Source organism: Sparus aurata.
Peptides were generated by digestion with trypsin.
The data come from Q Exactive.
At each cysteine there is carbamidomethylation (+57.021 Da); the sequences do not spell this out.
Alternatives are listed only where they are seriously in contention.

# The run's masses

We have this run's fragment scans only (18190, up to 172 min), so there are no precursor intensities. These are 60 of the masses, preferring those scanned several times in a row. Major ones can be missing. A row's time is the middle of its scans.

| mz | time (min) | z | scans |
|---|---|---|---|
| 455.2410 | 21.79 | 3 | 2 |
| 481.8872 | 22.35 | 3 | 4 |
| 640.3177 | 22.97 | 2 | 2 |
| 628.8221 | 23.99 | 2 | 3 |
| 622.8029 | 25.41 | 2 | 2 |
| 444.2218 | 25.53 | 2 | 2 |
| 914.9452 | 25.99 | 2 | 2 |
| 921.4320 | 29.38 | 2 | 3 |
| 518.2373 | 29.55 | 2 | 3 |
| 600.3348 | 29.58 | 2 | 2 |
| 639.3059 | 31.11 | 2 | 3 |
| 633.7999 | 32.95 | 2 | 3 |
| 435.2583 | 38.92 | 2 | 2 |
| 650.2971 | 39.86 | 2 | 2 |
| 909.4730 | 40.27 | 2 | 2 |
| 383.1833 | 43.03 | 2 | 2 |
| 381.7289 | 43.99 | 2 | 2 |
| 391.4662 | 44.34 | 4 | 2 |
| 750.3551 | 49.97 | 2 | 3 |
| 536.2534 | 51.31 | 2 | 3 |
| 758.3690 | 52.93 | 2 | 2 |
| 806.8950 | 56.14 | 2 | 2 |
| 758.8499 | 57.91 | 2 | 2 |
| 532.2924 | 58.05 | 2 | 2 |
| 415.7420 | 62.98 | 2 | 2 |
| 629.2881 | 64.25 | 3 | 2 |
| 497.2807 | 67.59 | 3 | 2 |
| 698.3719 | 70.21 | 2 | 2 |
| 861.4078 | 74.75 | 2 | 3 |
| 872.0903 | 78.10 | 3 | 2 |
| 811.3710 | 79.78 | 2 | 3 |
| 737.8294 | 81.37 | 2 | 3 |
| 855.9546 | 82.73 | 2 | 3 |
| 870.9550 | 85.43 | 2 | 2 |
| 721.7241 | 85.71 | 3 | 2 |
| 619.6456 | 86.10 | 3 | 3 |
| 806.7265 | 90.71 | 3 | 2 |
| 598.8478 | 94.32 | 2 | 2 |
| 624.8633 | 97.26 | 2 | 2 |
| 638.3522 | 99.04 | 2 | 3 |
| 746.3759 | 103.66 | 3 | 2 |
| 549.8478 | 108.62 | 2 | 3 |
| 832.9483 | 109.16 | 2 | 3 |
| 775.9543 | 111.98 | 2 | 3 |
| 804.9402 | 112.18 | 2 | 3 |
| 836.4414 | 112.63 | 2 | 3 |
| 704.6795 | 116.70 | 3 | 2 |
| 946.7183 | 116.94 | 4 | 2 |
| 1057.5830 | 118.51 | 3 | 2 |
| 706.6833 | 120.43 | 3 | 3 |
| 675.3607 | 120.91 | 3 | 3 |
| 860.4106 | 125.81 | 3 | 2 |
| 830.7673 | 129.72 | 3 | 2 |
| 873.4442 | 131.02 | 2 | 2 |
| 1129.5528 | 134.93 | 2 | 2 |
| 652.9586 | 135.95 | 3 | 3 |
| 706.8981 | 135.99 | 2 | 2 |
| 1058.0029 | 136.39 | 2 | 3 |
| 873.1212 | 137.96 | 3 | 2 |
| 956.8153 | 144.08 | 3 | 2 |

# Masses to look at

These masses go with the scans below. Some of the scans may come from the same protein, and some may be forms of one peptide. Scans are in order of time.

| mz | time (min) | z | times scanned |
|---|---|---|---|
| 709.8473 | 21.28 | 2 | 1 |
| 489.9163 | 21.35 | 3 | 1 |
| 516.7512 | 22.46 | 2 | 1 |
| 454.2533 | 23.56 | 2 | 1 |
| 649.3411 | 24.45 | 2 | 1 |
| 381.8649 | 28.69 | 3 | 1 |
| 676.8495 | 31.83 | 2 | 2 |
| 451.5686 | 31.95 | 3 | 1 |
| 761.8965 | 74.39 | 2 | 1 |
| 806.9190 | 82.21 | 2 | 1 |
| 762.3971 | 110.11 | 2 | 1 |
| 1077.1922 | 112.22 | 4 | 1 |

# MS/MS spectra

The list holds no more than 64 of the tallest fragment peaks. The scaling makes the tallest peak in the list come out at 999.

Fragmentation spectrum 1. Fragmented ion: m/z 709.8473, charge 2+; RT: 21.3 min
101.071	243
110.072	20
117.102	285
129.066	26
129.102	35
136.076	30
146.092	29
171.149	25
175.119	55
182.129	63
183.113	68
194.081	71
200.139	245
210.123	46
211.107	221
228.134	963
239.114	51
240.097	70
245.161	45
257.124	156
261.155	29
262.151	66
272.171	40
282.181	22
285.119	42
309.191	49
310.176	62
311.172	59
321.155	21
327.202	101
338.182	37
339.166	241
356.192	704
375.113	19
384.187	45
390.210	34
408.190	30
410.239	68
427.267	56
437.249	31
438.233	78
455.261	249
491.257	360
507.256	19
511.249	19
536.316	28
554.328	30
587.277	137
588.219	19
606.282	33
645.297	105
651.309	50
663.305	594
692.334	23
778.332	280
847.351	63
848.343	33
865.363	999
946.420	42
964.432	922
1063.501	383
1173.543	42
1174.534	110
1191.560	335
Plausible peptides:
#1 VQQVVSDGDTQSR, secure
Source protein: RRM domain-containing protein (LOC115591047, A0A671TNQ9)
Peak assignments:
101.071	243	immonium Q
110.072	20	n/a
117.102	285	n/a
129.066	26	n/a
129.102	35	n/a
136.076	30	n/a
146.092	29	n/a
171.149	25	n/a
175.119	55	y1
182.129	63	n/a
183.113	68	n/a
194.081	71	n/a
200.139	245	a2
210.123	46	b2-H2O
211.107	221	b2-NH3
228.134	963	b2
239.114	51	n/a
240.097	70	n/a
245.161	45	n/a
257.124	156	int(QQ)
261.155	29	n/a
262.151	66	y2
272.171	40	n/a
282.181	22	n/a
285.119	42	n/a
309.191	49	n/a
310.176	62	n/a
311.172	59	n/a
321.155	21	n/a
327.202	101	int(QVV)
338.182	37	b3-H2O
339.166	241	b3-NH3
356.192	704	b3
375.113	19	int(SDGD)
384.187	45	n/a
390.210	34	y3
408.190	30	n/a
410.239	68	n/a
427.267	56	a4
437.249	31	b4-H2O
438.233	78	b4-NH3
455.261	249	b4
491.257	360	y4
507.256	19	n/a
511.249	19	n/a
536.316	28	b5-H2O
554.328	30	b5
587.277	137	y11-H2O++
588.219	19	n/a
606.282	33	y5
645.297	105	y6-H2O
651.309	50	y12-H2O++
663.305	594	y6
692.334	23	n/a
778.332	280	y7
847.351	63	y8-H2O
848.343	33	y8-NH3
865.363	999	y8
946.420	42	y9-H2O
964.432	922	y9
1063.501	383	y10
1173.543	42	y11-H2O
1174.534	110	y11-NH3
1191.560	335	y11

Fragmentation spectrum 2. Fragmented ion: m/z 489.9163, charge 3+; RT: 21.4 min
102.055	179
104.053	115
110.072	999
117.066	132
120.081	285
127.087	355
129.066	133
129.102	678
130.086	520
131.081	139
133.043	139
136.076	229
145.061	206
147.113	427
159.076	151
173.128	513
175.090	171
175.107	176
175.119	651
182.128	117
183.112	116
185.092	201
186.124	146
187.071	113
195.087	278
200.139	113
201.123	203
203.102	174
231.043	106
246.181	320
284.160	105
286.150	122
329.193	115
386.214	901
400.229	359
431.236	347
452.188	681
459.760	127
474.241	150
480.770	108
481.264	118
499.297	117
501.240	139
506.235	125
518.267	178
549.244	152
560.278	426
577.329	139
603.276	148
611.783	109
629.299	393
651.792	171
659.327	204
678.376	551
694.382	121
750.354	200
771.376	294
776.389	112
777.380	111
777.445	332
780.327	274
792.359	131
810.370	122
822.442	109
Plausible peptides:
#1 HGAGEPPAGPHVDVK, secure
Source protein: BOS complex subunit NCLN (NCLN, A0A671YQ74)
Peak assignments:
102.055	179	immonium E
104.053	115	n/a
110.072	999	immonium H
117.066	132	n/a
120.081	285	n/a
127.087	355	n/a
129.066	133	n/a
129.102	678	y1-H2O
130.086	520	y1-NH3
131.081	139	n/a
133.043	139	n/a
136.076	229	n/a
145.061	206	n/a
147.113	427	y1
159.076	151	n/a
173.128	513	n/a
175.090	171	n/a
175.107	176	n/a
175.119	651	n/a
182.128	117	n/a
183.112	116	n/a
185.092	201	n/a
186.124	146	n/a
187.071	113	n/a
195.087	278	b2
200.139	113	n/a
201.123	203	n/a
203.102	174	n/a
231.043	106	n/a
246.181	320	y2
284.160	105	n/a
286.150	122	n/a
329.193	115	n/a
386.214	901	n/a
400.229	359	n/a
431.236	347	n/a
452.188	681	b5
459.760	127	n/a
474.241	150	n/a
480.770	108	n/a
481.264	118	n/a
499.297	117	n/a
501.240	139	n/a
506.235	125	n/a
518.267	178	n/a
549.244	152	b6
560.278	426	n/a
577.329	139	n/a
603.276	148	n/a
611.783	109	b13++
629.299	393	n/a
651.792	171	n/a
659.327	204	n/a
678.376	551	n/a
694.382	121	y6
750.354	200	n/a
771.376	294	n/a
776.389	112	n/a
777.380	111	n/a
777.445	332	n/a
780.327	274	n/a
792.359	131	n/a
810.370	122	n/a
822.442	109	y8

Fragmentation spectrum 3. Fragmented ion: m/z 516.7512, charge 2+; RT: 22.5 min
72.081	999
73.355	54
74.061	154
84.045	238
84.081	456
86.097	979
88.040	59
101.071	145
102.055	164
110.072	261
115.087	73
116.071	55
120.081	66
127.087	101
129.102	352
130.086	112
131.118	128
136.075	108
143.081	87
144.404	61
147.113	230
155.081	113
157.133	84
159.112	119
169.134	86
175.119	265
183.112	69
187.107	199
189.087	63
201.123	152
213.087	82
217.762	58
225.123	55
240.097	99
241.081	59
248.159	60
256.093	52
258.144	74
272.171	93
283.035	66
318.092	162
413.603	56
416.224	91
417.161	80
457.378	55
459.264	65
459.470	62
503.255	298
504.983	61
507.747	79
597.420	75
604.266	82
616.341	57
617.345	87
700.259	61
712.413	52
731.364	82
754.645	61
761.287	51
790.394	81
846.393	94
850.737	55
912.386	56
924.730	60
Plausible peptides:
#1 VSDDISGSPR, secure
Source protein: Guided entry of tail-anchored proteins factor (CAMLG, A0A671Y3F1)
Peak assignments:
72.081	999	immonium V
73.355	54	n/a
74.061	154	n/a
84.045	238	n/a
84.081	456	n/a
86.097	979	immonium L/I
88.040	59	immonium D
101.071	145	n/a
102.055	164	n/a
110.072	261	n/a
115.087	73	n/a
116.071	55	n/a
120.081	66	n/a
127.087	101	n/a
129.102	352	n/a
130.086	112	n/a
131.118	128	n/a
136.075	108	n/a
143.081	87	n/a
144.404	61	n/a
147.113	230	n/a
155.081	113	n/a
157.133	84	n/a
159.112	119	a2
169.134	86	n/a
175.119	265	y1
183.112	69	n/a
187.107	199	b2
189.087	63	n/a
201.123	152	n/a
213.087	82	n/a
217.762	58	n/a
225.123	55	n/a
240.097	99	n/a
241.081	59	n/a
248.159	60	n/a
256.093	52	n/a
258.144	74	int(ISG)
272.171	93	y2
283.035	66	n/a
318.092	162	int(SDD)
413.603	56	n/a
416.224	91	y4
417.161	80	b4
457.378	55	n/a
459.264	65	n/a
459.470	62	n/a
503.255	298	y5
504.983	61	n/a
507.747	79	parent-H2O++
597.420	75	n/a
604.266	82	n/a
616.341	57	y6
617.345	87	n/a
700.259	61	n/a
712.413	52	n/a
731.364	82	y7
754.645	61	n/a
761.287	51	n/a
790.394	81	n/a
846.393	94	y8
850.737	55	n/a
912.386	56	n/a
924.730	60	n/a

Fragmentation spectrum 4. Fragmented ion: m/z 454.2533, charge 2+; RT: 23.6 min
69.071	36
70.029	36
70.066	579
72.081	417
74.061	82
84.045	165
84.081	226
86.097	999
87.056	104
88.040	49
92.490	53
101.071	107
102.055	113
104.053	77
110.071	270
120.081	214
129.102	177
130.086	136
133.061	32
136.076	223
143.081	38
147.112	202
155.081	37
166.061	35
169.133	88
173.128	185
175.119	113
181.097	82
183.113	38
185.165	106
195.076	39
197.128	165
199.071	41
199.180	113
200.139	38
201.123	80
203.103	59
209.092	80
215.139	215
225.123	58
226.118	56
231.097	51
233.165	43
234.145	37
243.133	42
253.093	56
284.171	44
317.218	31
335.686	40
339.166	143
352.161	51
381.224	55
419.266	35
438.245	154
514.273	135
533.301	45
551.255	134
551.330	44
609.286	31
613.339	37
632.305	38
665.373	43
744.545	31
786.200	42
Plausible peptides:
#1 ELNLGPHK, secure
Source protein: Programmed cell death protein 4 (pdcd4a, A0A671X7B3)
Peak assignments:
69.071	36	n/a
70.029	36	n/a
70.066	579	immonium P
72.081	417	n/a
74.061	82	n/a
84.045	165	immonium E-H2O
84.081	226	immonium K-NH3
86.097	999	immonium L/I
87.056	104	immonium N
88.040	49	n/a
92.490	53	n/a
101.071	107	n/a
102.055	113	a1
104.053	77	n/a
110.071	270	immonium H
120.081	214	n/a
129.102	177	y1-H2O
130.086	136	y1-NH3
133.061	32	n/a
136.076	223	n/a
143.081	38	n/a
147.112	202	y1
155.081	37	int(GP)
166.061	35	n/a
169.133	88	n/a
173.128	185	n/a
175.119	113	n/a
181.097	82	n/a
183.113	38	n/a
185.165	106	n/a
195.076	39	n/a
197.128	165	n/a
199.071	41	n/a
199.180	113	n/a
200.139	38	n/a
201.123	80	n/a
203.103	59	n/a
209.092	80	n/a
215.139	215	a2
225.123	58	b2-H2O
226.118	56	n/a
231.097	51	n/a
233.165	43	n/a
234.145	37	n/a
243.133	42	b2
253.093	56	n/a
284.171	44	y2
317.218	31	n/a
335.686	40	n/a
339.166	143	b3-H2O
352.161	51	n/a
381.224	55	y3
419.266	35	n/a
438.245	154	y4
514.273	135	n/a
533.301	45	n/a
551.255	134	n/a
551.330	44	y5
609.286	31	n/a
613.339	37	n/a
632.305	38	n/a
665.373	43	y6
744.545	31	n/a
786.200	42	n/a

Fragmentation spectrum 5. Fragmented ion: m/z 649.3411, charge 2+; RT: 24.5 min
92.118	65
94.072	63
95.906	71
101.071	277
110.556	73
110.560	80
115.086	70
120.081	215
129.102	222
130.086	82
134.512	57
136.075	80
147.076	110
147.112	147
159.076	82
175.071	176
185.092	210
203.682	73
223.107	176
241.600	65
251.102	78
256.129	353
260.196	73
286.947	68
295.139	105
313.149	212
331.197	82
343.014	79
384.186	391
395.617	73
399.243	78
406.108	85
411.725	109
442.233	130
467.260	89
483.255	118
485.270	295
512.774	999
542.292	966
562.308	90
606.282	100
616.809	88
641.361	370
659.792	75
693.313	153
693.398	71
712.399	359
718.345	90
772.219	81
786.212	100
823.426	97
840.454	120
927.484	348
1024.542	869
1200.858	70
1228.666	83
Plausible peptides:
#1 SSVPSQAVGPGPSK, secure
Source protein: IST1 homolog (IST1, A0A671TQV3)
Peak assignments:
92.118	65	n/a
94.072	63	n/a
95.906	71	n/a
101.071	277	immonium Q
110.556	73	n/a
110.560	80	n/a
115.086	70	n/a
120.081	215	n/a
129.102	222	y1-H2O
130.086	82	y1-NH3
134.512	57	n/a
136.075	80	n/a
147.076	110	a2
147.112	147	y1
159.076	82	n/a
175.071	176	b2
185.092	210	int(PS)
203.682	73	n/a
223.107	176	n/a
241.600	65	n/a
251.102	78	n/a
256.129	353	b3-H2O
260.196	73	n/a
286.947	68	n/a
295.139	105	int(PSQ-H2O)
313.149	212	int(PSQ)
331.197	82	y3
343.014	79	n/a
384.186	391	int(PSQA)
395.617	73	n/a
399.243	78	n/a
406.108	85	n/a
411.725	109	y9-H2O++
442.233	130	n/a
467.260	89	y5-H2O
483.255	118	int(PSQAV)
485.270	295	y5
512.774	999	y11++
542.292	966	y6
562.308	90	y12++
606.282	100	n/a
616.809	88	n/a
641.361	370	y7
659.792	75	n/a
693.313	153	n/a
693.398	71	n/a
712.399	359	y8
718.345	90	n/a
772.219	81	n/a
786.212	100	n/a
823.426	97	y9-NH3
840.454	120	y9
927.484	348	y10
1024.542	869	y11
1200.858	70	n/a
1228.666	83	n/a

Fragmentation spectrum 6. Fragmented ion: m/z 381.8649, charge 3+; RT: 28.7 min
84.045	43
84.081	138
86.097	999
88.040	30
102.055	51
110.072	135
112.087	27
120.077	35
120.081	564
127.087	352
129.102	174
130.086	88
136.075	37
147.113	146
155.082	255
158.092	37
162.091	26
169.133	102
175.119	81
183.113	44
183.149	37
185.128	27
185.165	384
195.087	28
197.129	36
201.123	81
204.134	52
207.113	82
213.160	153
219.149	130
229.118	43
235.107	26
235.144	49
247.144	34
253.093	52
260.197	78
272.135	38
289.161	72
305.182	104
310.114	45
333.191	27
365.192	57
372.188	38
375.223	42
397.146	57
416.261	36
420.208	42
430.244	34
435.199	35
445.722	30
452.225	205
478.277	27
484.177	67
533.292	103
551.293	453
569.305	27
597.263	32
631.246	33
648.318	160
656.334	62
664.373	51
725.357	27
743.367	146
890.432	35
Plausible peptides:
#1 GPVFSSGHDLK, secure
Source protein: Enoyl-CoA hydratase domain-containing protein 3, mitochondrial (ECHDC3, A0A671XYS3)
Peak assignments:
84.045	43	n/a
84.081	138	immonium K-NH3
86.097	999	immonium L/I
88.040	30	immonium D
102.055	51	n/a
110.072	135	immonium H
112.087	27	n/a
120.077	35	n/a
120.081	564	immonium F
127.087	352	a2
129.102	174	y1-H2O
130.086	88	y1-NH3
136.075	37	n/a
147.113	146	y1
155.082	255	b2
158.092	37	n/a
162.091	26	n/a
169.133	102	int(PV-CO)
175.119	81	n/a
183.113	44	n/a
183.149	37	n/a
185.128	27	n/a
185.165	384	n/a
195.087	28	int(GH)
197.129	36	int(PV)
201.123	81	int(DL-CO)
204.134	52	n/a
207.113	82	int(FS-CO)
213.160	153	n/a
219.149	130	int(VF-CO)
229.118	43	int(DL)
235.107	26	int(FS)
235.144	49	n/a
247.144	34	int(VF)
253.093	52	int(HD)
260.197	78	y2
272.135	38	n/a
289.161	72	n/a
305.182	104	n/a
310.114	45	int(GHD)
333.191	27	n/a
365.192	57	n/a
372.188	38	y7++
375.223	42	y3
397.146	57	int(SGHD)
416.261	36	n/a
420.208	42	n/a
430.244	34	n/a
435.199	35	n/a
445.722	30	y8++
452.225	205	n/a
478.277	27	n/a
484.177	67	n/a
533.292	103	n/a
551.293	453	y5-H2O
569.305	27	y5
597.263	32	n/a
631.246	33	n/a
648.318	160	n/a
656.334	62	y6
664.373	51	n/a
725.357	27	y7-H2O
743.367	146	y7
890.432	35	y8

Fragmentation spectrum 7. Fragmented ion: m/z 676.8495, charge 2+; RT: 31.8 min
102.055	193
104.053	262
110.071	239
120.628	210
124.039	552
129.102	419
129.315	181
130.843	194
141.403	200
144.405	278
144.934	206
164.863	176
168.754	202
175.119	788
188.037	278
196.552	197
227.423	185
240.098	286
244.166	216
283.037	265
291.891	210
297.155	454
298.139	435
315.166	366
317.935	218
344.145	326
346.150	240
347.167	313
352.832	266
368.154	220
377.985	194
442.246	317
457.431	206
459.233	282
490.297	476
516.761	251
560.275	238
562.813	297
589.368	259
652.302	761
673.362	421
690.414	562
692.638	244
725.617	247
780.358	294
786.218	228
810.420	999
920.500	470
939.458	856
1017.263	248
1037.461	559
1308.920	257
Plausible peptides:
#1 VGSAVEHLNVGDR, secure
Source protein: Sorbitol dehydrogenase (SORD, A0A671VAM2)
Peak assignments:
102.055	193	immonium E
104.053	262	n/a
110.071	239	immonium H
120.628	210	n/a
124.039	552	n/a
129.102	419	a2
129.315	181	n/a
130.843	194	n/a
141.403	200	n/a
144.405	278	n/a
144.934	206	n/a
164.863	176	n/a
168.754	202	n/a
175.119	788	y1
188.037	278	n/a
196.552	197	n/a
227.423	185	n/a
240.098	286	n/a
244.166	216	n/a
283.037	265	n/a
291.891	210	n/a
297.155	454	b4-H2O
298.139	435	n/a
315.166	366	b4
317.935	218	n/a
344.145	326	n/a
346.150	240	n/a
347.167	313	y3
352.832	266	n/a
368.154	220	n/a
377.985	194	n/a
442.246	317	n/a
457.431	206	n/a
459.233	282	n/a
490.297	476	n/a
516.761	251	n/a
560.275	238	y5
562.813	297	n/a
589.368	259	n/a
652.302	761	n/a
673.362	421	y6
690.414	562	n/a
692.638	244	n/a
725.617	247	n/a
780.358	294	n/a
786.218	228	n/a
810.420	999	y7
920.500	470	n/a
939.458	856	y8
1017.263	248	n/a
1037.461	559	n/a
1308.920	257	n/a

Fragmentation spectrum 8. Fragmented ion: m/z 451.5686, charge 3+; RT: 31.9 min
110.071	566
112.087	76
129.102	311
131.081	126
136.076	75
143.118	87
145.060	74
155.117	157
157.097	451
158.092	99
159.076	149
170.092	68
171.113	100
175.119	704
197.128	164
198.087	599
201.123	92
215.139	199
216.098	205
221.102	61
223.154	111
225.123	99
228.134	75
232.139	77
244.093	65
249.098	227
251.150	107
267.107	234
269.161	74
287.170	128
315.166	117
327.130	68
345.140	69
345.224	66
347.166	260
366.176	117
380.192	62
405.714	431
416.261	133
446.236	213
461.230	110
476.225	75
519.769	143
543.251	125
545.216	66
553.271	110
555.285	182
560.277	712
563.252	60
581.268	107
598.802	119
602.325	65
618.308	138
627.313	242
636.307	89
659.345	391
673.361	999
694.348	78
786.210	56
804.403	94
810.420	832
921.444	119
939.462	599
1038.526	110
The same neutral mass as scan 7, in a different charge state and at about the same time. Recurring here: scan 7's b4, y1, y3, y5, y6, y7 and y8.
Plausible peptides:
#1 VGSAVEHLNVGDR, secure
Source protein: Sorbitol dehydrogenase (SORD, A0A671VAM2)
Peak assignments:
110.071	566	immonium H
112.087	76	immonium R-NH3
129.102	311	a2
131.081	126	int(SA-CO)
136.076	75	n/a
143.118	87	int(AV-CO)
145.060	74	int(GS)
155.117	157	n/a
157.097	451	b2
158.092	99	y1-NH3
159.076	149	int(SA)
170.092	68	n/a
171.113	100	int(AV)
175.119	704	y1
197.128	164	n/a
198.087	599	int(GSA-H2O)
201.123	92	n/a
215.139	199	n/a
216.098	205	int(GSA)
221.102	61	n/a
223.154	111	int(HL-CO)
225.123	99	n/a
228.134	75	int(LN)
232.139	77	n/a
244.093	65	n/a
249.098	227	int(EH-H2O)
251.150	107	int(HL)
267.107	234	int(EH)
269.161	74	n/a
287.170	128	a4
315.166	117	b4
327.130	68	n/a
345.140	69	n/a
345.224	66	n/a
347.166	260	y3
366.176	117	int(VEH)
380.192	62	int(EHL)
405.714	431	y7++
416.261	133	n/a
446.236	213	y4
461.230	110	y8-H2O++
476.225	75	n/a
519.769	143	y9++
543.251	125	y5-NH3
545.216	66	n/a
553.271	110	n/a
555.285	182	y10++
560.277	712	y5
563.252	60	n/a
581.268	107	n/a
598.802	119	y11++
602.325	65	n/a
618.308	138	y12-H2O++
627.313	242	y12++
636.307	89	n/a
659.345	391	n/a
673.361	999	y6
694.348	78	n/a
786.210	56	n/a
804.403	94	n/a
810.420	832	y7
921.444	119	y8-H2O
939.462	599	y8
1038.526	110	y9

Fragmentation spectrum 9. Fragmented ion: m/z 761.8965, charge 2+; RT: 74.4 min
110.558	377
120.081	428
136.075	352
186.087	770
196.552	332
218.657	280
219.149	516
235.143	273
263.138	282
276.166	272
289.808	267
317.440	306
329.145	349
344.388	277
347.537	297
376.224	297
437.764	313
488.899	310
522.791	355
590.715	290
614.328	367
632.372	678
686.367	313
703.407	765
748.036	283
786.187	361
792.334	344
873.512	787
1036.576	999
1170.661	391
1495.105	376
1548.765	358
Plausible peptides:
#1 ANATEYGLASGVITR, probable
Source protein: Aldehyde dehydrogenase 1 family member L1 (ALDH1L1, A0A671UEE5)
Peak assignments:
110.558	377	n/a
120.081	428	n/a
136.075	352	immonium Y
186.087	770	b2
196.552	332	n/a
218.657	280	n/a
219.149	516	n/a
235.143	273	n/a
263.138	282	n/a
276.166	272	y2
289.808	267	n/a
317.440	306	n/a
329.145	349	n/a
344.388	277	n/a
347.537	297	n/a
376.224	297	n/a
437.764	313	n/a
488.899	310	n/a
522.791	355	n/a
590.715	290	n/a
614.328	367	n/a
632.372	678	y6
686.367	313	n/a
703.407	765	y7
748.036	283	n/a
786.187	361	n/a
792.334	344	n/a
873.512	787	y9
1036.576	999	y10
1170.661	391	n/a
1495.105	376	n/a
1548.765	358	n/a

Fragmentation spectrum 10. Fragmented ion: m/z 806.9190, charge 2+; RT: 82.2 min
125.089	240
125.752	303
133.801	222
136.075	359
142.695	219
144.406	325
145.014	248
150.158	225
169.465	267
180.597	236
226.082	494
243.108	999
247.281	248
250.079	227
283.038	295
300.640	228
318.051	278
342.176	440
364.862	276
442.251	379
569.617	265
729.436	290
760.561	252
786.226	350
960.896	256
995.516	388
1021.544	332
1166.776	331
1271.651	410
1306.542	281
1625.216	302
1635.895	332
Plausible peptides:
#1 NQVYLSYNNVSALK, uncertain
Source protein: Acyl-coenzyme A thioesterase 11 (ACOT11, A0A671XTR2), if the peptide is right
Peak assignments:
125.089	240	n/a
125.752	303	n/a
133.801	222	n/a
136.075	359	immonium Y
142.695	219	n/a
144.406	325	n/a
145.014	248	n/a
150.158	225	n/a
169.465	267	n/a
180.597	236	n/a
226.082	494	b2-NH3
243.108	999	b2
247.281	248	n/a
250.079	227	n/a
283.038	295	n/a
300.640	228	n/a
318.051	278	n/a
342.176	440	b3
364.862	276	n/a
442.251	379	n/a
569.617	265	n/a
729.436	290	n/a
760.561	252	n/a
786.226	350	n/a
960.896	256	n/a
995.516	388	y9
1021.544	332	n/a
1166.776	331	n/a
1271.651	410	y11
1306.542	281	n/a
1625.216	302	n/a
1635.895	332	n/a

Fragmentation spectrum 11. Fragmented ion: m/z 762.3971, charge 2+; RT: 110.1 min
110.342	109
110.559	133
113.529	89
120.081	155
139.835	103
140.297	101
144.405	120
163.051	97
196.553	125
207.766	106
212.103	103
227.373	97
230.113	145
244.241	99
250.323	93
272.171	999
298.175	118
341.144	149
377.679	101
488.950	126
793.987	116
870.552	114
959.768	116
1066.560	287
Plausible peptides:
#1 QTEVPLSVPWDPR, probable
Source protein: Acyl-coenzyme A thioesterase 11 (ACOT11, A0A671XTR2)
Peak assignments:
110.342	109	n/a
110.559	133	n/a
113.529	89	n/a
120.081	155	n/a
139.835	103	n/a
140.297	101	n/a
144.405	120	n/a
163.051	97	n/a
196.553	125	n/a
207.766	106	n/a
212.103	103	b2-H2O
227.373	97	n/a
230.113	145	b2
244.241	99	n/a
250.323	93	n/a
272.171	999	y2
298.175	118	int(PLS)
341.144	149	b3-H2O
377.679	101	n/a
488.950	126	n/a
793.987	116	n/a
870.552	114	n/a
959.768	116	n/a
1066.560	287	y9

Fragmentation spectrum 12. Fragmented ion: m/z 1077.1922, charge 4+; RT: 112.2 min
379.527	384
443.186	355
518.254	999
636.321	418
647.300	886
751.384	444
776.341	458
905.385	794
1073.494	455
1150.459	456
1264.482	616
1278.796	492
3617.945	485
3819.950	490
Plausible peptides:
#1 SGSGPIHISGQHLVMMEADQSFEEDDDEDDEEEEEDVR, uncertain
Source protein: Nucleophosmin 1a (npm1a, A0A671TUQ4), if the peptide is right
Peak assignments:
379.527	384	n/a
443.186	355	n/a
518.254	999	y4
636.321	418	n/a
647.300	886	y5
751.384	444	b15++
776.341	458	y6
905.385	794	y7
1073.494	455	b21-NH3++
1150.459	456	n/a
1264.482	616	y10
1278.796	492	n/a
3617.945	485	n/a
3819.950	490	n/a

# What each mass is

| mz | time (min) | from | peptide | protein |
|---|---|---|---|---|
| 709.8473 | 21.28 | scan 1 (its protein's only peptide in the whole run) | VQQVVSDGDTQSR | RRM domain-containing protein (A0A671TNQ9) (rests on one peptide) |
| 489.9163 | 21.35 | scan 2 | HGAGEPPAGPHVDVK | NCLN |
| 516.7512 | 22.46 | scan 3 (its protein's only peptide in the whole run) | VSDDISGSPR | CAMLG (rests on one peptide) |
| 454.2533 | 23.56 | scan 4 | ELNLGPHK | pdcd4a |
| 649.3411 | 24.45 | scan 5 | SSVPSQAVGPGPSK | IST1 |
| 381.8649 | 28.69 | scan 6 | GPVFSSGHDLK | ECHDC3 |
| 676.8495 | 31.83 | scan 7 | VGSAVEHLNVGDR | SORD |
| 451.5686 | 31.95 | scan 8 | VGSAVEHLNVGDR | SORD |
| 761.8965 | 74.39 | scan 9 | ANATEYGLASGVITR | ALDH1L1 |
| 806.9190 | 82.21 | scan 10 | NQVYLSYNNVSALK (uncertain) | ACOT11, if the peptide is right |
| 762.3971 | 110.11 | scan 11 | QTEVPLSVPWDPR | ACOT11 |
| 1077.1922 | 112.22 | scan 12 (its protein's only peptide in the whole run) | SGSGPIHISGQHLVMMEADQSFEEDDDEDDEEEEEDVR (uncertain) | npm1a, if the peptide is right (rests on one peptide) |